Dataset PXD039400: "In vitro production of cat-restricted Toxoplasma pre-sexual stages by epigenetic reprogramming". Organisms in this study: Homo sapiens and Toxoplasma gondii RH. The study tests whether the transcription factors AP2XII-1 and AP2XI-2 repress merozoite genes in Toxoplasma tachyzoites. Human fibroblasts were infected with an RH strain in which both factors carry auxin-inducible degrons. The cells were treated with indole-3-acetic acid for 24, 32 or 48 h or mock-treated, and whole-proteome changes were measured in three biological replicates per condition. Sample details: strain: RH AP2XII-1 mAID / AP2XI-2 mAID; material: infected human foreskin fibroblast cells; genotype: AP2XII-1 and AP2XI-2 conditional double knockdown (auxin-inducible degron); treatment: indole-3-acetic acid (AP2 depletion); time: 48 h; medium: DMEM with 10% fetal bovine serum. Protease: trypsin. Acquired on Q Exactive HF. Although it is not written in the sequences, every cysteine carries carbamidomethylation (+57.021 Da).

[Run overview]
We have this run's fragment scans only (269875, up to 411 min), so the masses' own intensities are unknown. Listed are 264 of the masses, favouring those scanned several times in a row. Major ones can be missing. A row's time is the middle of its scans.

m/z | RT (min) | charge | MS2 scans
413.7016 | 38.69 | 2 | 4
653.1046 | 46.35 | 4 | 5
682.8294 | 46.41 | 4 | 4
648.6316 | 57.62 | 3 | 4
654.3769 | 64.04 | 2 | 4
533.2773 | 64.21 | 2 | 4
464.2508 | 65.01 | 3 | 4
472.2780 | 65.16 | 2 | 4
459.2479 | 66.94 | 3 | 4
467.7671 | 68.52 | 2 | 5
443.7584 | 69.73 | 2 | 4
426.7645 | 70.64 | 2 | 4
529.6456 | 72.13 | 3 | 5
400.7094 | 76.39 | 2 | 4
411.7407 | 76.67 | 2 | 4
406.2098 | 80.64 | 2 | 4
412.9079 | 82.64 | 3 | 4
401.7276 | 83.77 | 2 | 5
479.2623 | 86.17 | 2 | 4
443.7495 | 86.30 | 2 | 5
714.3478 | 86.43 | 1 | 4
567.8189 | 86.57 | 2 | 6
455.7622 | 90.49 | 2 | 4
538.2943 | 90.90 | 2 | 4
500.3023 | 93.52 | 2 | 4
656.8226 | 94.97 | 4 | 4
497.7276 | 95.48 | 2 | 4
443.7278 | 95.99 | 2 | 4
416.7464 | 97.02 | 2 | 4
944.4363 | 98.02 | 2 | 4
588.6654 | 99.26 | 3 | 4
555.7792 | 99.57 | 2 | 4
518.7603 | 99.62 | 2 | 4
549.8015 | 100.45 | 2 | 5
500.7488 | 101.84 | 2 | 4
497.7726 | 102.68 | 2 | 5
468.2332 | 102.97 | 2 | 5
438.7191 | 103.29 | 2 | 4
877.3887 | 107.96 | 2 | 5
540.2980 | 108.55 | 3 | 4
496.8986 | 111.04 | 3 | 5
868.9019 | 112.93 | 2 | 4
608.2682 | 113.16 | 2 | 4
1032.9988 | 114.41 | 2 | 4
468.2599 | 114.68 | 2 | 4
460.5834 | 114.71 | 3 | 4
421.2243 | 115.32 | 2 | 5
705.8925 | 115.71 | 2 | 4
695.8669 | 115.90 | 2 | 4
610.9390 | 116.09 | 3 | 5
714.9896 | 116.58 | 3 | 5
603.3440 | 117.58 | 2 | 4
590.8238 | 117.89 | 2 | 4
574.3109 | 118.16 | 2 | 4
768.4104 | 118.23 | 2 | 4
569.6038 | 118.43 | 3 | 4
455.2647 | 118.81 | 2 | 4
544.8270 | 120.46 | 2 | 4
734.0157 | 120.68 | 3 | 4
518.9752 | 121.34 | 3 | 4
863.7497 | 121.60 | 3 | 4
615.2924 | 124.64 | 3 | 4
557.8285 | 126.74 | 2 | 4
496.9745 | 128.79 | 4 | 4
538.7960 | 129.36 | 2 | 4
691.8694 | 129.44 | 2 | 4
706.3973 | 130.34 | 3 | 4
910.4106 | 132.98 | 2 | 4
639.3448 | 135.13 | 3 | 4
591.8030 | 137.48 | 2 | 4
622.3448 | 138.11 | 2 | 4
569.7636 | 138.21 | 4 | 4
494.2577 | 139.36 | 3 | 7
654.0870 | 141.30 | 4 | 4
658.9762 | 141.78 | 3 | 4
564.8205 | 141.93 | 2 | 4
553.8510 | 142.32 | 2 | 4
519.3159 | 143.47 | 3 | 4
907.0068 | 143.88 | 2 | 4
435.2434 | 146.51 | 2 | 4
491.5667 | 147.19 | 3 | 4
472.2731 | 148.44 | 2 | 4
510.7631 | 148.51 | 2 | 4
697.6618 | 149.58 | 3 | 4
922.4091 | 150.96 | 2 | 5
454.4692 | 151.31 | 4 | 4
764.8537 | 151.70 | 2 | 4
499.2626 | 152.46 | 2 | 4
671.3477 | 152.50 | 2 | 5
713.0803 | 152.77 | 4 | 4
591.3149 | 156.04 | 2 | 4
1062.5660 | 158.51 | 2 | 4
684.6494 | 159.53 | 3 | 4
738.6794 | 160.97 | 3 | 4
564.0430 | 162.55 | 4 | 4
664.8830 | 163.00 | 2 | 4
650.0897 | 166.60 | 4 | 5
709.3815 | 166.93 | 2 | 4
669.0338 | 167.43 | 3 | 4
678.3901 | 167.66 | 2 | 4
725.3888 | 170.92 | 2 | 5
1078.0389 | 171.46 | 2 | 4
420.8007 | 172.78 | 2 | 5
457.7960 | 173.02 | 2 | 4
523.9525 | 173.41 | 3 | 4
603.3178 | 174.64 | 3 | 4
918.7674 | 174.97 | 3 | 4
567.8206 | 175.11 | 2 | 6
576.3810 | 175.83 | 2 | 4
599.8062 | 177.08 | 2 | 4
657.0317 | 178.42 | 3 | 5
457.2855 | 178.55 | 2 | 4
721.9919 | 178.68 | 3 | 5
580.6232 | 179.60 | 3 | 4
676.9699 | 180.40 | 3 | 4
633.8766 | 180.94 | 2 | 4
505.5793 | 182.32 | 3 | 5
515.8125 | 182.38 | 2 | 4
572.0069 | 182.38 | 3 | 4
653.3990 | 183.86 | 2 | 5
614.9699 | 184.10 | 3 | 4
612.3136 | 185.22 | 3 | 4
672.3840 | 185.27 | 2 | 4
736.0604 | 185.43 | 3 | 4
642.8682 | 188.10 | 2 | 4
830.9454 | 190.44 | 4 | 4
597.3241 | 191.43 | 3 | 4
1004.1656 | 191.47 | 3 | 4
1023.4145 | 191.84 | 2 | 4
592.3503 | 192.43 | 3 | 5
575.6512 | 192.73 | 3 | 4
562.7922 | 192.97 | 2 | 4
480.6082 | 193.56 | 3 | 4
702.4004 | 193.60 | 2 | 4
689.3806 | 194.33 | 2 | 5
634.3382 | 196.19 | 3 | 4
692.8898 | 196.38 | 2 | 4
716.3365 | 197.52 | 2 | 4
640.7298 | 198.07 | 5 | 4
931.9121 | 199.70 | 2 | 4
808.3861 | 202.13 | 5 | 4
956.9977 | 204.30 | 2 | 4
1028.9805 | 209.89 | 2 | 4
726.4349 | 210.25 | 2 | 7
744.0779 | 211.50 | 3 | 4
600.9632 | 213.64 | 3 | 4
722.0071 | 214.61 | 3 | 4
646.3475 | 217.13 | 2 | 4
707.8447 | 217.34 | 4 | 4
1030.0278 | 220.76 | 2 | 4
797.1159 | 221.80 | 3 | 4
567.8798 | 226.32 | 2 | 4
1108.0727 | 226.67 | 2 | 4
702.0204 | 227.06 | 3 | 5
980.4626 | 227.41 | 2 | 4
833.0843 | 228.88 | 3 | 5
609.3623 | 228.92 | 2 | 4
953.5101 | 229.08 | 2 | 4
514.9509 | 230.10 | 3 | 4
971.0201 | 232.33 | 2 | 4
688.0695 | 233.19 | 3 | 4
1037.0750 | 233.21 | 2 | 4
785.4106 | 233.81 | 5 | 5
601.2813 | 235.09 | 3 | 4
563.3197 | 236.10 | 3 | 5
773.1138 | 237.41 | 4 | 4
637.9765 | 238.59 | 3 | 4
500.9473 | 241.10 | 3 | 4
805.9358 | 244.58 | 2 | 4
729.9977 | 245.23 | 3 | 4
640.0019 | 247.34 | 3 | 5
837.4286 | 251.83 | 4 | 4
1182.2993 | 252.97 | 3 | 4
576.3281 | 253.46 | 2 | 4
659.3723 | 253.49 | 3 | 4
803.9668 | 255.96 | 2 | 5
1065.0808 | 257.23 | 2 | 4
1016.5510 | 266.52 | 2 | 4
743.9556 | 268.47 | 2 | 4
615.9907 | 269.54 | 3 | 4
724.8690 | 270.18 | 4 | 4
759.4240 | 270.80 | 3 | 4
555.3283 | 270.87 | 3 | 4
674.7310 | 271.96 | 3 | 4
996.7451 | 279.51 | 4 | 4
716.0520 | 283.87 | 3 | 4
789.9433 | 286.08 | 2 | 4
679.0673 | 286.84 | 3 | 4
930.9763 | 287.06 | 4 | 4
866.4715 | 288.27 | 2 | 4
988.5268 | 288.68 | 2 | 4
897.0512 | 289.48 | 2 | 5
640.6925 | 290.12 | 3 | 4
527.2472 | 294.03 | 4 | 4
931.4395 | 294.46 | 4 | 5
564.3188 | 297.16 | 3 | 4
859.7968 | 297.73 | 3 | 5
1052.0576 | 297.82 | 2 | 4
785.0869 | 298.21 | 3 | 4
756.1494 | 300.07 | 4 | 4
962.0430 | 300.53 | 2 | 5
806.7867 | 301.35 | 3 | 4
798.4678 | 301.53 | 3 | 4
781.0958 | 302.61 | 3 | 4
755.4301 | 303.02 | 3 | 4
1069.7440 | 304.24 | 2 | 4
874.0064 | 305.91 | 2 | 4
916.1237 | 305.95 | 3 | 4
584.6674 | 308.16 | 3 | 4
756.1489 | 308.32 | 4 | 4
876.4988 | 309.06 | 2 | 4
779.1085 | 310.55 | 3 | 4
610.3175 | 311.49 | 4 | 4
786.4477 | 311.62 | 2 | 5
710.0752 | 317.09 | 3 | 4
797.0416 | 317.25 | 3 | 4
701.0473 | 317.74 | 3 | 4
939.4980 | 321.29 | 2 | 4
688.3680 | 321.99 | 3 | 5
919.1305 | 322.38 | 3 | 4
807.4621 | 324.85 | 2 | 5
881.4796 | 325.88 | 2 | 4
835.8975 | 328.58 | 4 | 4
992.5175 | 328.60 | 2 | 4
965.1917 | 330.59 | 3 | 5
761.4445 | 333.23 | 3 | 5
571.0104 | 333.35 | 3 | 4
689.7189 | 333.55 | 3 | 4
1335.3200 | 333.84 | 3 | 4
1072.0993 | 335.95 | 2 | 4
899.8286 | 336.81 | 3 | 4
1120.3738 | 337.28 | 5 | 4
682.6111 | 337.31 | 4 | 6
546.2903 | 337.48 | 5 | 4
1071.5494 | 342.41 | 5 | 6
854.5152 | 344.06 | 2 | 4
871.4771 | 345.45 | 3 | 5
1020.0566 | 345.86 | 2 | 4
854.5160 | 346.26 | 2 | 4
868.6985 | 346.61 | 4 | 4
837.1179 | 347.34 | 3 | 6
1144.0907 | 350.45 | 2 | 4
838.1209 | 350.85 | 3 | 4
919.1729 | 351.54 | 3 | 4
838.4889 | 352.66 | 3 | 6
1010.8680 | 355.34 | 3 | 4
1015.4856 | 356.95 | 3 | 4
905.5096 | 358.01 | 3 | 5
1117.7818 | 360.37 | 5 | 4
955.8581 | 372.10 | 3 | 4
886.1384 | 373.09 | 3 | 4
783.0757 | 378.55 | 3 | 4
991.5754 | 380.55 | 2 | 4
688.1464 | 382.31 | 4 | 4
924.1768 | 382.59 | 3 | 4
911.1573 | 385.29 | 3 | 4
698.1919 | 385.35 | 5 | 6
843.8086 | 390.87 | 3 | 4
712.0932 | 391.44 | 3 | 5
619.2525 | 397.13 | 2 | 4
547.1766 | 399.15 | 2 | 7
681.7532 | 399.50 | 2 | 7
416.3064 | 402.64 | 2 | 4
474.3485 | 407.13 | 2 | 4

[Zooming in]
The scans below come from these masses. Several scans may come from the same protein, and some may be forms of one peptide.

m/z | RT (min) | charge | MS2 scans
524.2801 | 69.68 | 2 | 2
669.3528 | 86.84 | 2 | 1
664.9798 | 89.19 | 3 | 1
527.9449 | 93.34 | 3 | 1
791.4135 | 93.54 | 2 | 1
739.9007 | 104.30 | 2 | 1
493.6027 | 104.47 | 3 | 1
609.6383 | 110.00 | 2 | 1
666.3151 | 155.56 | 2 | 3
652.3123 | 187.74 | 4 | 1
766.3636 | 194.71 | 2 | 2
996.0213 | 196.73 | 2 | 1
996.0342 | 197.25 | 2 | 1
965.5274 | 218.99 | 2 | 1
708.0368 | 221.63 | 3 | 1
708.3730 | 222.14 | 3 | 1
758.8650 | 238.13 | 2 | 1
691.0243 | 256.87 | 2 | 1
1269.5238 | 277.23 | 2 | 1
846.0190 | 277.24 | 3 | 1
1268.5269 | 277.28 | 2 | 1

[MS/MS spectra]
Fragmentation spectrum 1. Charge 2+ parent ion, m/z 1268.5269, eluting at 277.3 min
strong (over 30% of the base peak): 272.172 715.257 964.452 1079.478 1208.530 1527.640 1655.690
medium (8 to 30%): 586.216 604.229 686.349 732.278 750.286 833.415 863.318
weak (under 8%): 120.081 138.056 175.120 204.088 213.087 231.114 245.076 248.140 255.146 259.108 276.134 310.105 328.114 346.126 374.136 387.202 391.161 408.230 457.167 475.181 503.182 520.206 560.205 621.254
Candidate peptides:
1) QFDETEMQSTMEDMFGLEDPR [0.99]
Fragment annotation: 120.081 = imm(F); 175.120 = y1; 213.087 = internal DP; 245.076 = internal DE; 248.140 = a2; 255.146 = y2-NH3; 259.108 = b2-NH3; 272.172 = y2; 276.134 = b2; 328.114 = internal DET-H2O; 346.126 = internal DET; 374.136 = b3-NH3; 387.202 = y3; 391.161 = b3; 503.182 = b4-NH3; 520.206 = b4; 604.229 = b5-NH3; 621.254 = b5; 686.349 = y6; 732.278 = b6-H2O; 750.286 = b6; 833.415 = y7; 863.318 = b7-H2O; 964.452 = y8; 1079.478 = y9; 1208.530 = y10; 1527.640 = y13; 1655.690 = y14

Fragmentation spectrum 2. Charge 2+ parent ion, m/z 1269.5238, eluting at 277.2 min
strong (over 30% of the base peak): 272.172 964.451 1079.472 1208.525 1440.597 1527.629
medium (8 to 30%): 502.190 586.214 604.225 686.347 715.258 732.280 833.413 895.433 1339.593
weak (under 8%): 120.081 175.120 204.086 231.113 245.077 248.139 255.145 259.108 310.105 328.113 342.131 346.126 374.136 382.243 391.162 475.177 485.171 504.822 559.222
Candidate peptides:
1) QFDETEMQSTMEDMFGLEDPR via the M+2 peak [0.98]
Fragment annotation: 120.081 = imm(F); 175.120 = y1; 245.077 = internal DE; 248.139 = a2; 255.145 = y2-NH3; 259.108 = b2-NH3; 272.172 = y2; 328.113 = internal DET-H2O; 342.131 = internal EDP; 346.126 = internal DET; 374.136 = b3-NH3; 391.162 = b3; 502.190 = b4-H2O; 604.225 = b5-NH3; 686.347 = y6; 732.280 = b6-H2O; 833.413 = y7; 964.451 = y8; 1079.472 = y9; 1208.525 = y10; 1440.597 = y12; 1527.629 = y13

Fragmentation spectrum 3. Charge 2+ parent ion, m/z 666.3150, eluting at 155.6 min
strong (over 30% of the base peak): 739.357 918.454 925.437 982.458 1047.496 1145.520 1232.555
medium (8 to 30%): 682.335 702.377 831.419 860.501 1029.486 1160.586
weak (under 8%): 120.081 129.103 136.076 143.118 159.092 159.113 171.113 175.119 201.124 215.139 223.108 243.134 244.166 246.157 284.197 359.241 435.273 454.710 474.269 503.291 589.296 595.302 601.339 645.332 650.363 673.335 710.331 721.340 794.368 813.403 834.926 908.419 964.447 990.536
Candidate peptides:
1) VSYGWGSCFLR [0.99]
Fragment annotation: 120.081 = imm(F); 136.076 = imm(Y); 159.092 = imm(W); 159.113 = a2; 175.119 = y1; 435.273 = y3; 454.710 = y7-NH3++; 595.302 = y4; 682.335 = y5; 721.340 = y6-H2O; 739.357 = y6; 925.437 = y7; 964.447 = y8-H2O; 982.458 = y8; 1145.520 = y9; 1232.555 = y10

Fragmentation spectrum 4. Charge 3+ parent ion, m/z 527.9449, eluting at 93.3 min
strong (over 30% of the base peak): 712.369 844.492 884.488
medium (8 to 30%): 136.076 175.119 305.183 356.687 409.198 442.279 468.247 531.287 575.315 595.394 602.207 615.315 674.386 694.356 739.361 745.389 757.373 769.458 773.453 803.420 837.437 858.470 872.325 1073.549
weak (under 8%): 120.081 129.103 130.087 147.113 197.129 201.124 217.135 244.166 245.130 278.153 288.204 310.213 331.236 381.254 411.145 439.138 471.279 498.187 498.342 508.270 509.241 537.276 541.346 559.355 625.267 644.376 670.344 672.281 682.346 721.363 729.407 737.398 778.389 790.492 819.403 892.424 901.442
Candidate peptides:
1) IKDPSESLPFYTGK [0.99]
Fragment annotation: 120.081 = imm(F); 129.103 = y1-H2O; 130.087 = y1-NH3; 136.076 = imm(Y); 147.113 = y1; 305.183 = y3; 356.687 = y6++; 468.247 = y4; 509.241 = internal PFYT; 615.315 = y5; 670.344 = b6; 694.356 = y6-H2O; 712.369 = y6; 739.361 = b7-H2O; 757.373 = b7

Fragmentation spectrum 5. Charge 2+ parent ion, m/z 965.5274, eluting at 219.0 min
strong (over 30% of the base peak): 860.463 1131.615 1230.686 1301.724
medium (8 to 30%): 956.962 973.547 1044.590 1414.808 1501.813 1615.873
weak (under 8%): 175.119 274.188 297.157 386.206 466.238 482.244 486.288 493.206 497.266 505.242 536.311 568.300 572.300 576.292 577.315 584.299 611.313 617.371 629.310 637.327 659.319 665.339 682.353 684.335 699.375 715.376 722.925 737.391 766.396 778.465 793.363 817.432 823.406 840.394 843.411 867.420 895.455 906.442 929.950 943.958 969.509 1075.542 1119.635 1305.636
Candidate peptides:
1) GASVNSLAVSAIPSVFSAPR [0.99]
Fragment annotation: 175.119 = y1; 297.157 = b4-H2O; 386.206 = internal NSLA; 577.315 = y5; 611.313 = b7-H2O; 682.353 = b8-H2O; 860.463 = y8; 973.547 = y9; 1044.590 = y10; 1131.615 = y11; 1230.686 = y12; 1301.724 = y13; 1414.808 = y14; 1615.873 = y16

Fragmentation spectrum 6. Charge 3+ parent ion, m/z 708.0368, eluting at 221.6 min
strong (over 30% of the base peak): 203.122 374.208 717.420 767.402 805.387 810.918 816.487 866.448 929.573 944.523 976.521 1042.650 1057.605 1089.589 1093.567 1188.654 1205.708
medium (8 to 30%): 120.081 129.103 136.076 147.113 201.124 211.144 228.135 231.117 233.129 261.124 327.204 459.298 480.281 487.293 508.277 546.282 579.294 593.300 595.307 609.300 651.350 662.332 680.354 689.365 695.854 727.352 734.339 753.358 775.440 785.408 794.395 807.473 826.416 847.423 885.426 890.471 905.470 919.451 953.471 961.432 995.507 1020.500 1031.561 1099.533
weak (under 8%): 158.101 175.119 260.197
Candidate peptides:
1) MVVTASPDTYLHVIDYGLK [0.99]
Fragment annotation: 129.103 = y1-H2O; 136.076 = imm(Y); 147.113 = y1; 203.122 = a2; 231.117 = b2; 260.197 = y2; 480.281 = y4; 595.307 = y5; 767.402 = y13++; 807.473 = y7; 810.918 = y14++; 944.523 = y8; 1057.605 = y9
Probably mixed in: LPYLLVGDSVVLK [z=2] - 211.144 = b2; 374.208 = b3; 487.293 = b4; 717.420 = y7; 816.487 = y8; 929.573 = y9; 1042.650 = y10; 1205.708 = y11

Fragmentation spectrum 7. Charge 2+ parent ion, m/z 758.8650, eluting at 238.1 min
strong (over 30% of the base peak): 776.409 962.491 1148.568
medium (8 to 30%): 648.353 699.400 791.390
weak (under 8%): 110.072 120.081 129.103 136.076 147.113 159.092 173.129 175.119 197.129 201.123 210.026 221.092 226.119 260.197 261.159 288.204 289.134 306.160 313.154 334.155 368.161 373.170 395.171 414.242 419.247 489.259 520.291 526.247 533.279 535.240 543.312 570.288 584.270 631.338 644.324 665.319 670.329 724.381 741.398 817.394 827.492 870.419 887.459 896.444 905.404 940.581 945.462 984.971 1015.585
Candidate peptides:
1) YGFWWQQTMLR via the M+1 peak [0.99]
Fragment annotation: 120.081 = imm(F); 136.076 = imm(Y); 159.092 = imm(W); 175.119 = y1; 221.092 = b2; 288.204 = y2; 306.160 = internal FW-CO; 334.155 = internal FW; 368.161 = b3; 419.247 = y3; 520.291 = y4; 648.353 = y5; 776.409 = y6; 945.462 = y7-NH3; 962.491 = y7; 1148.568 = y8

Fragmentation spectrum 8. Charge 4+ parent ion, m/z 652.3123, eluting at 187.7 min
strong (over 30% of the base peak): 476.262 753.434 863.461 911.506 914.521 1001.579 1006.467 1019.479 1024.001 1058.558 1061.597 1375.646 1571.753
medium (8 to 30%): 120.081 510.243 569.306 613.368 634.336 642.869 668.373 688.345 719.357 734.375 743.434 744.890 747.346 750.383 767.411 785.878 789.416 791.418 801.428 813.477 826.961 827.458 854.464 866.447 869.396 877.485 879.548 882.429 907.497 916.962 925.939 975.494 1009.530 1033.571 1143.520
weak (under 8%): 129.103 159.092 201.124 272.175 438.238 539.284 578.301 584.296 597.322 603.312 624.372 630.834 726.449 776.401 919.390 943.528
Candidate peptides:
1) NMWQPVLELTHNHGTEQDPGFR [0.90]
Fragment annotation: 120.081 = imm(F); 159.092 = imm(W); 476.262 = y4; 719.357 = y6; 869.396 = y15++; 925.939 = y16++; 975.494 = y17++; 1006.467 = y9; 1024.001 = y18++; 1143.520 = y10

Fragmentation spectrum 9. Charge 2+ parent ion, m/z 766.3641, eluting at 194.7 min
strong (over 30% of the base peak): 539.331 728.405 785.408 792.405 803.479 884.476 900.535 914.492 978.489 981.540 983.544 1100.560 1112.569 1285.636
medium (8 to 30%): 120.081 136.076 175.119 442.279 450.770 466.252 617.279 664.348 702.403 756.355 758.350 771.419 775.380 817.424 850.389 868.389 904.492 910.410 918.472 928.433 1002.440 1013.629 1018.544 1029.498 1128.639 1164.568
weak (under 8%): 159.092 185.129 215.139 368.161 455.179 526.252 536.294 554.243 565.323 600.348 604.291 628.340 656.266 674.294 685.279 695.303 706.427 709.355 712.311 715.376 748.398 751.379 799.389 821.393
Candidate peptides:
1) YGFWWQQTM(+15.99)LR [0.99]
Fragment annotation: 120.081 = imm(F); 136.076 = imm(Y); 159.092 = imm(W); 175.119 = y1; 368.161 = b3; 536.294 = y4; 554.243 = b4; 600.348 = y5-CH4SO; 664.348 = y5; 728.405 = y6-CH4SO; 775.380 = y6-NH3; 792.405 = y6; 868.389 = b6; 914.492 = y7-CH4SO; 978.489 = y7; 1164.568 = y8

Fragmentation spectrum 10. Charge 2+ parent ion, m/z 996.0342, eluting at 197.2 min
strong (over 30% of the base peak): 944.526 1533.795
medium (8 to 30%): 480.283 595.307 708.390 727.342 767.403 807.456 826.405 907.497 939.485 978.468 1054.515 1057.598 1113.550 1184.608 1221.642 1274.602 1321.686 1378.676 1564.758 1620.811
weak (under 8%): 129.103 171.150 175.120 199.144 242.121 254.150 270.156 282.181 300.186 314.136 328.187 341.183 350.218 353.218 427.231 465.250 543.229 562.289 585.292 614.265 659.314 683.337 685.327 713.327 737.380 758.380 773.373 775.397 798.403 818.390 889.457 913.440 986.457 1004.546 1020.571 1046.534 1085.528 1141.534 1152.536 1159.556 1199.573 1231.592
Relative to scan 6, this peptide measures about 131.03 Da lighter. The peaks in common include that scan's y4, y5, y7, y8, y9 and y13++.
Candidate peptides:
1) VVTASPDTYLHVIDYGLK [0.99]
Fragment annotation: 129.103 = y1-H2O; 171.150 = a2; 199.144 = b2; 282.181 = b3-H2O; 300.186 = b3; 314.136 = internal PDT; 328.187 = internal VID; 350.218 = internal LHV; 353.218 = b4-H2O; 480.283 = y4; 595.307 = y5; 708.390 = y6; 727.342 = internal PDTYLH; 767.403 = y13++; 807.456 = y7; 944.526 = y8; 1057.598 = y9; 1184.608 = b11; 1533.795 = y13; 1620.811 = y14

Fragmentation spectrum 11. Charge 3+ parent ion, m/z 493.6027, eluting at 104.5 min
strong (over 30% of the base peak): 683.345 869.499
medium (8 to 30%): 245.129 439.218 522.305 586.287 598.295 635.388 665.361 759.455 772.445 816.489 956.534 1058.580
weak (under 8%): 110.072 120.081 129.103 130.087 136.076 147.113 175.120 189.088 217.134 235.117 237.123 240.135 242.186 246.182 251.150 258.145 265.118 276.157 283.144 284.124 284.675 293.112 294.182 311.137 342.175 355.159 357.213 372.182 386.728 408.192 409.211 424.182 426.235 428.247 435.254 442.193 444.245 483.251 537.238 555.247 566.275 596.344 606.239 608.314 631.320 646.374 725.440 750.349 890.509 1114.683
Candidate peptides:
1) IKDPAASLPFYEK [0.99]
Fragment annotation: 120.081 = imm(F); 129.103 = y1-H2O; 130.087 = y1-NH3; 136.076 = imm(Y); 147.113 = y1; 240.135 = internal PAA; 242.186 = b2; 258.145 = y2-H2O; 276.157 = y2; 284.124 = internal DPA; 342.175 = y5++; 355.159 = internal DPAA; 357.213 = b3; 408.192 = internal PFY; 439.218 = y3; 537.238 = internal PFYE; 586.287 = y4; 596.344 = b6; 665.361 = b7-H2O; 683.345 = y5
Probably mixed in: VGTYTSPHILSFR [z=3] - 175.120 = y1; 522.305 = y4; 635.388 = y5; 772.445 = y6; 869.499 = y7; 956.534 = y8

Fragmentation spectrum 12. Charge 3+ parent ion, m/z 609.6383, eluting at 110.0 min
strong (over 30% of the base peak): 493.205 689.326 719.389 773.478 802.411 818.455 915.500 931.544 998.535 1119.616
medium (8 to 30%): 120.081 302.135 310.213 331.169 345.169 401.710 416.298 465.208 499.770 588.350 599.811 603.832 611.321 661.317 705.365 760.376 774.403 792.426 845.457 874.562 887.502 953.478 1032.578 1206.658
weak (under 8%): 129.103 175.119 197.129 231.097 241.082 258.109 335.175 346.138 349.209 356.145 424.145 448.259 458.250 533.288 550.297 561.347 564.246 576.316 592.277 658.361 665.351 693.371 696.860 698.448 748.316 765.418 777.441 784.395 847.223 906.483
Candidate peptides:
1) ESFAGESSTLVMGDIKR [0.99]
Fragment annotation: 120.081 = imm(F); 175.119 = y1; 258.109 = internal AGE; 346.138 = b3-H2O; 416.298 = y3; 588.350 = y5; 603.832 = y11++; 696.860 = y13++; 719.389 = y6; 818.455 = y7; 931.544 = y8; 1032.578 = y9; 1119.616 = y10; 1206.658 = y11

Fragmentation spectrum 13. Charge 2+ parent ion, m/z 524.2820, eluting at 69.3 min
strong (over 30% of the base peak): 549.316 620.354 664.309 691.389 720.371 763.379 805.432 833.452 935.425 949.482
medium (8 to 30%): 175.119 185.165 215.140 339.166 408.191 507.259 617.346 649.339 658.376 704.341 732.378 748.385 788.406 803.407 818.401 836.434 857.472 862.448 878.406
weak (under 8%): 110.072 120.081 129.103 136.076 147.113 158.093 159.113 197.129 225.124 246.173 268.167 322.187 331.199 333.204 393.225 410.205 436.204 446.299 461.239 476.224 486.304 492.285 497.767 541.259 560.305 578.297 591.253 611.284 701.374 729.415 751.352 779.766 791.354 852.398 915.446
Candidate peptides:
1) ELNAAGVAFR [0.99]
Fragment annotation: 120.081 = imm(F); 158.093 = y1-NH3; 175.119 = y1; 215.140 = a2; 225.124 = b2-H2O; 322.187 = y2; 339.166 = b3-H2O; 393.225 = y3; 410.205 = b4-H2O; 549.316 = y5; 620.354 = y6; 691.389 = y7; 788.406 = y8-NH3; 805.432 = y8
Probably mixed in: GSEVGFHGAAPDISVK [z=3] - 147.113 = y1; 446.299 = y4; 658.376 = y6; 729.415 = y7; 857.472 = y9

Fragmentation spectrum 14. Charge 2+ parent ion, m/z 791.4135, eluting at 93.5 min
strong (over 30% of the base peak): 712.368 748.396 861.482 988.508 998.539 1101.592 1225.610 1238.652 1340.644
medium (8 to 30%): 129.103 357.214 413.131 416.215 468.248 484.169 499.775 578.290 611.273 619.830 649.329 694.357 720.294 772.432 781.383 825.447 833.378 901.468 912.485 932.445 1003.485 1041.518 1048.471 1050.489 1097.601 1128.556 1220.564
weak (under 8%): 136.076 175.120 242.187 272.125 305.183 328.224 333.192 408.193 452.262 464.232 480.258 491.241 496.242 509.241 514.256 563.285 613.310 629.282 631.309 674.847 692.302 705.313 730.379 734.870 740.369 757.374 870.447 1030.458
The same neutral mass as scan 4, at another charge and at about the same time. Recurring here: scan 4's b7, y3, y4 and y6.
Candidate peptides:
1) IKDPSESLPFYTGK [0.99]
Fragment annotation: 129.103 = y1-H2O; 136.076 = imm(Y); 242.187 = b2; 305.183 = y3; 357.214 = b3; 408.193 = internal PFY; 468.248 = y4; 509.241 = internal PFYT; 514.256 = internal PSESL; 613.310 = y11++; 694.357 = y6-H2O; 712.368 = y6; 734.870 = y13++; 757.374 = b7; 825.447 = y7; 912.485 = y8; 1041.518 = y9; 1128.556 = y10; 1225.610 = y11; 1340.644 = y12

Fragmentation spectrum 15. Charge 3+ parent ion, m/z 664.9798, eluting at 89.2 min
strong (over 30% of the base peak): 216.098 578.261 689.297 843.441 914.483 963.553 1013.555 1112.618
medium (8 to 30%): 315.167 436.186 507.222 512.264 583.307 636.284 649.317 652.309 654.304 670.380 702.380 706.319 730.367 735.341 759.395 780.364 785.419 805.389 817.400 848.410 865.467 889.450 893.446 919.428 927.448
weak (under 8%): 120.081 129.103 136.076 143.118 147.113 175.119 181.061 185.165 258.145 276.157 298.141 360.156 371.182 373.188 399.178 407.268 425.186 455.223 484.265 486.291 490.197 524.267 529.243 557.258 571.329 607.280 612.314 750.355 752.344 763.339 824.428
Candidate peptides:
1) GFGHIAFNTENVQAACEK [0.99]
Fragment annotation: 120.081 = imm(F); 129.103 = y1-H2O; 147.113 = y1; 258.145 = y2-H2O; 276.157 = y2; 371.182 = a4; 399.178 = b4; 436.186 = y3; 484.265 = a5; 490.197 = y4-NH3; 507.222 = y4; 512.264 = b5; 529.243 = b10-NH3++; 578.261 = y5; 583.307 = b6; 689.297 = y6-NH3; 706.319 = y6; 730.367 = b7; 735.341 = b14-NH3++; 805.389 = y7; 919.428 = y8; 927.448 = b9-H2O

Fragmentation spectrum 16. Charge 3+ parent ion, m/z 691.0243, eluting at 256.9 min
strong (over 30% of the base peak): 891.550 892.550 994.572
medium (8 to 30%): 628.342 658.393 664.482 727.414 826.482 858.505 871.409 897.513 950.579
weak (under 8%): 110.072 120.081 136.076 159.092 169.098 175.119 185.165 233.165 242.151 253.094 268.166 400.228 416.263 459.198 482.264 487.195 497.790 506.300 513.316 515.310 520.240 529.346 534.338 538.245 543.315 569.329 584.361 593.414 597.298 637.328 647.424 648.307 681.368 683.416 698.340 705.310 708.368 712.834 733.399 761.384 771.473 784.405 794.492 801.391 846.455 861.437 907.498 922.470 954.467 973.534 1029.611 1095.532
Candidate peptides:
1) GLAFIYDPDGYSIELIQR via the M+1 peak [0.90]
Fragment annotation: 120.081 = imm(F); 136.076 = imm(Y); 175.119 = y1; 242.151 = b3; 416.263 = y3; 529.346 = y4; 637.328 = y11-NH3++; 658.393 = y5; 771.473 = y6; 858.505 = y7

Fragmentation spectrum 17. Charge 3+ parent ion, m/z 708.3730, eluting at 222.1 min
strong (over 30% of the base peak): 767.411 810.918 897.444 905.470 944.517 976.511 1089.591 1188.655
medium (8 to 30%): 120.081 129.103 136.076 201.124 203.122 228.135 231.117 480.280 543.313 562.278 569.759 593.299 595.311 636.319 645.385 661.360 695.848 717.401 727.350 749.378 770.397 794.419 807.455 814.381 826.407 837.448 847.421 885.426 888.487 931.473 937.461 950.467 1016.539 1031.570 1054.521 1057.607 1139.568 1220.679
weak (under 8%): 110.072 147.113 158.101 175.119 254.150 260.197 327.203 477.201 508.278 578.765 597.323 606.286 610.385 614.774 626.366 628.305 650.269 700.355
Candidate peptides:
1) MVVTASPDTYLHVIDYGLK via the M+1 peak [0.99]
Fragment annotation: 110.072 = imm(H); 129.103 = y1-H2O; 136.076 = imm(Y); 147.113 = y1; 203.122 = a2; 231.117 = b2; 260.197 = y2; 477.201 = internal PDTY; 480.280 = y4; 595.311 = y5; 661.360 = y11++; 767.411 = y13++; 807.455 = y7; 810.918 = y14++; 944.517 = y8; 1057.607 = y9; 1220.679 = y10

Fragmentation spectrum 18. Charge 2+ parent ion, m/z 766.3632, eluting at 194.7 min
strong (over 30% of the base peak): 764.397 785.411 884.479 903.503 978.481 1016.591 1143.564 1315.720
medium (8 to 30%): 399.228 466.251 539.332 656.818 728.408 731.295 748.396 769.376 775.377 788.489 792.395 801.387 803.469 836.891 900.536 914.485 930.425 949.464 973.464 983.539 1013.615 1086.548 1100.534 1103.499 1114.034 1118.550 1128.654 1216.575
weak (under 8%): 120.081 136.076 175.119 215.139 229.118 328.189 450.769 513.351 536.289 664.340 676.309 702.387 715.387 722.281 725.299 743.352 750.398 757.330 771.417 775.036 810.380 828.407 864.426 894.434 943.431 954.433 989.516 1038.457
The same precursor as scan 9 and at about the same time. The peaks in common include scan 9's y1, y4, y5, y6 and y7.
Candidate peptides:
1) YGFWWQQTM(+15.99)LR [0.90]
Fragment annotation: 120.081 = imm(F); 136.076 = imm(Y); 175.119 = y1; 536.289 = y4; 664.340 = y5; 676.309 = y10-NH3++; 728.408 = y6-CH4SO; 775.377 = y6-NH3; 792.395 = y6; 914.485 = y7-CH4SO; 978.481 = y7

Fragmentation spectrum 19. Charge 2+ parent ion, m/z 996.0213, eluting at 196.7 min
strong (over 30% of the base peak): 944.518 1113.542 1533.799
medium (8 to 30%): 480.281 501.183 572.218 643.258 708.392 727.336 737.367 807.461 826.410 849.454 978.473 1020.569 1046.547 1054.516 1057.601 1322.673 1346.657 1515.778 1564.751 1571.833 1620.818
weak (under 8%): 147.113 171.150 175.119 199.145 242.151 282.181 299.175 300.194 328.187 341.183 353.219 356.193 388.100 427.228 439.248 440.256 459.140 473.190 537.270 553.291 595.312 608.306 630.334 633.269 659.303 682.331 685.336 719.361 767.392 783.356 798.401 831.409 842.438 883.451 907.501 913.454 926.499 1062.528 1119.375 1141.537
Same precursor as scan 10. The peaks in common include that scan's y5, y6, y7, y8, y9, y13, y13++ and y14.
Candidate peptides:
1) VVTASPDTYLHVIDYGLK [0.90]
Fragment annotation: 147.113 = y1; 171.150 = a2; 199.145 = b2; 282.181 = b3-H2O; 300.194 = b3; 328.187 = internal VID; 353.219 = b4-H2O; 440.256 = b5-H2O; 480.281 = y4; 595.312 = y5; 708.392 = y6; 727.336 = internal PDTYLH; 767.392 = y13++; 807.461 = y7; 926.499 = y8-H2O; 944.518 = y8; 1057.601 = y9; 1515.778 = y13-H2O; 1533.799 = y13; 1620.818 = y14

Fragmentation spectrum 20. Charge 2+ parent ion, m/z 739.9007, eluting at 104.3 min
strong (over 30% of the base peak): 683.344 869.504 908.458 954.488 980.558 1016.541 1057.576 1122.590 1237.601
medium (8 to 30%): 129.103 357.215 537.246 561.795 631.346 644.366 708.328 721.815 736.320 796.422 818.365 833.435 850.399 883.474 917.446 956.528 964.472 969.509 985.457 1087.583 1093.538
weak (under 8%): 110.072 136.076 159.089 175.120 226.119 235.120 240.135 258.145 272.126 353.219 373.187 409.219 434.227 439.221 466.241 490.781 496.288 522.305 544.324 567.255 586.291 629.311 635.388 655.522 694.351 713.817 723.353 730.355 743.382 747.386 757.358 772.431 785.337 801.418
Same neutral mass as scan 11, at another charge and at about the same time. Shared peaks include scan 11's b3, y3, y4 and y5.
Candidate peptides:
1) IKDPAASLPFYEK [0.99]
Fragment annotation: 129.103 = y1-H2O; 136.076 = imm(Y); 240.135 = internal PAA; 258.145 = y2-H2O; 357.215 = b3; 439.221 = y3; 561.795 = y10++; 586.291 = y4; 683.344 = y5; 796.422 = y6; 883.474 = y7; 954.488 = y8; 1122.590 = y10; 1237.601 = y11

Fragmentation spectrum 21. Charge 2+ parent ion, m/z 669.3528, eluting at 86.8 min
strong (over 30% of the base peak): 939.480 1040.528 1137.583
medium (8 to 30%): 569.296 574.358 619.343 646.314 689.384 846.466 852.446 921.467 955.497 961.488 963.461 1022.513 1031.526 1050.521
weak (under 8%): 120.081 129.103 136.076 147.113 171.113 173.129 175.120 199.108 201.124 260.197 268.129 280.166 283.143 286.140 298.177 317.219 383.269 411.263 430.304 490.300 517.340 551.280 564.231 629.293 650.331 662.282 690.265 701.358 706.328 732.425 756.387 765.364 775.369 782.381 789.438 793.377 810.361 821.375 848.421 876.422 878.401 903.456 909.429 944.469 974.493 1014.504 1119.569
Candidate peptides:
1) SLPTSYDGSIGLK [0.99]
Fragment annotation: 129.103 = y1-H2O; 136.076 = imm(Y); 147.113 = y1; 171.113 = internal IG; 173.129 = a2; 199.108 = internal PT; 201.124 = b2; 260.197 = y2; 268.129 = internal PTS-H2O; 280.166 = b3-H2O; 286.140 = internal PTS; 298.177 = b3; 317.219 = y3; 430.304 = y4; 517.340 = y5; 564.231 = internal PTSYD; 569.296 = y11++; 574.358 = y6; 689.384 = y7; 793.377 = a8; 821.375 = b8; 852.446 = y8; 921.467 = y9-H2O; 939.480 = y9; 1022.513 = y10-H2O; 1040.528 = y10; 1119.569 = y11-H2O; 1137.583 = y11
Probably mixed in: LKENAEAFAANGGIETTIR [z=3] - 175.120 = y1; 490.300 = y4; 619.343 = y5; 732.425 = y6; 756.387 = b7; 846.466 = y8; 903.456 = b8; 974.493 = b9

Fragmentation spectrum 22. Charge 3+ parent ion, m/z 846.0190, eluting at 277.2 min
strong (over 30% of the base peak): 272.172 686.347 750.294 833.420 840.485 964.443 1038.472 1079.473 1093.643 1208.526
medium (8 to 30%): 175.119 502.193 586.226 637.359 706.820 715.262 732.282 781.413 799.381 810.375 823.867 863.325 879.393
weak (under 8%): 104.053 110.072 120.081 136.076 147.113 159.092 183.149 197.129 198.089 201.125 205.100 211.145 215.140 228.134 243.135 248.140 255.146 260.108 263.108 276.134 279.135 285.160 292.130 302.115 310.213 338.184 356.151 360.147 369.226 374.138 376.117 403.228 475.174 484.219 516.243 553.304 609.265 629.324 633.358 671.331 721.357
The same neutral mass as scan 1, at another charge and at about the same time. The peaks in common include that scan's b6, y1, y2, y6, y7, y8, y9 and y10.
Candidate peptides:
1) QFDETEMQSTMEDMFGLEDPR [0.99]
Fragment annotation: 104.053 = imm(M); 120.081 = imm(F); 175.119 = y1; 215.140 = internal LE-CO; 243.135 = internal LE; 248.140 = a2; 255.146 = y2-NH3; 260.108 = internal MQ; 272.172 = y2; 276.134 = b2; 374.138 = b3-NH3; 376.117 = internal MED; 502.193 = b4-H2O; 516.243 = y4; 629.324 = y5; 686.347 = y6; 732.282 = b6-H2O; 750.294 = b6; 833.420 = y7; 863.325 = b7-H2O; 964.443 = y8; 1079.473 = y9; 1208.526 = y10

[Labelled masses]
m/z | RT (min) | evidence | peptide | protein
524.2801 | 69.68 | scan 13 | ELNAAGVAFR | Lactoylglutathione lyase (A0A7J6JV59)
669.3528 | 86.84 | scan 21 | SLPTSYDGSIGLK | Lactoylglutathione lyase (A0A7J6JV59)
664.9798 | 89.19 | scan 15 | GFGHIAFNTENVQAACEK | Lactoylglutathione lyase (A0A7J6JV59)
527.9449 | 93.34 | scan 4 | IKDPSESLPFYTGK | Lactoylglutathione lyase (A0A7J6JV59)
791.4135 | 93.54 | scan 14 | IKDPSESLPFYTGK | Lactoylglutathione lyase (A0A7J6JV59)
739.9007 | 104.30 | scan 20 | IKDPAASLPFYEK | Lactoylglutathione lyase (A0A7J6JV59)
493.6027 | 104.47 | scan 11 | IKDPAASLPFYEK | Lactoylglutathione lyase (A0A7J6JV59)
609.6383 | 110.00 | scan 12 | ESFAGESSTLVMGDIKR | Formate/nitrite transporter protein (A0A0F7UUK6)
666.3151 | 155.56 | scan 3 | VSYGWGSCFLR | Formate/nitrite transporter protein (A0A0F7UUK6)
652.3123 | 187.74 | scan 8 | NMWQPVLELTHNHGTEQDPGFR | Lactoylglutathione lyase (A0A7J6JV59)
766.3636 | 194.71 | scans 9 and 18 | YGFWWQQTM(+15.99)LR | Lactoylglutathione lyase (A0A7J6JV59)
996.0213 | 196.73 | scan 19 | VVTASPDTYLHVIDYGLK | Formate/nitrite transporter protein (A0A0F7UUK6)
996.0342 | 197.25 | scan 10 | VVTASPDTYLHVIDYGLK | Formate/nitrite transporter protein (A0A0F7UUK6)
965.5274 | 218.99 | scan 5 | GASVNSLAVSAIPSVFSAPR | Formate/nitrite transporter protein (A0A0F7UUK6)
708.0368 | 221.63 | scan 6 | MVVTASPDTYLHVIDYGLK | Formate/nitrite transporter protein (A0A0F7UUK6)
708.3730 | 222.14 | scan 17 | MVVTASPDTYLHVIDYGLK via the M+1 peak | Formate/nitrite transporter protein (A0A0F7UUK6)
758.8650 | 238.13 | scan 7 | YGFWWQQTMLR via the M+1 peak | Lactoylglutathione lyase (A0A7J6JV59)
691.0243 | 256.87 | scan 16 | GLAFIYDPDGYSIELIQR via the M+1 peak | Lactoylglutathione lyase (A0A7J6JV59)
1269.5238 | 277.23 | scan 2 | QFDETEMQSTMEDMFGLEDPR via the M+2 peak | Formate/nitrite transporter protein (A0A0F7UUK6)
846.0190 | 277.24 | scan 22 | QFDETEMQSTMEDMFGLEDPR | Formate/nitrite transporter protein (A0A0F7UUK6)
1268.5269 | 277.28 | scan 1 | QFDETEMQSTMEDMFGLEDPR | Formate/nitrite transporter protein (A0A0F7UUK6)

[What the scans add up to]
- Scans 1, 2, 3, 5, 6, 10, 12, 17, 19 and 22: 6 peptides of Formate/nitrite transporter protein (BN1205_038715, A0A0F7UUK6, Toxoplasma gondii). These scans cover residues 1-19, 158-168, 294-313, 317-333 and 358-378 of its 412 residues.
- Scans 4, 7, 8, 9, 11, 13, 14, 15, 16, 18, 20 and 21: 8 peptides of Lactoylglutathione lyase (TGRH88_062270, A0A7J6JV59, Toxoplasma gondii). These scans cover residues 4-40, 117-134, 189-202, 244-265, 292-301 and 311-328 of its 336 residues.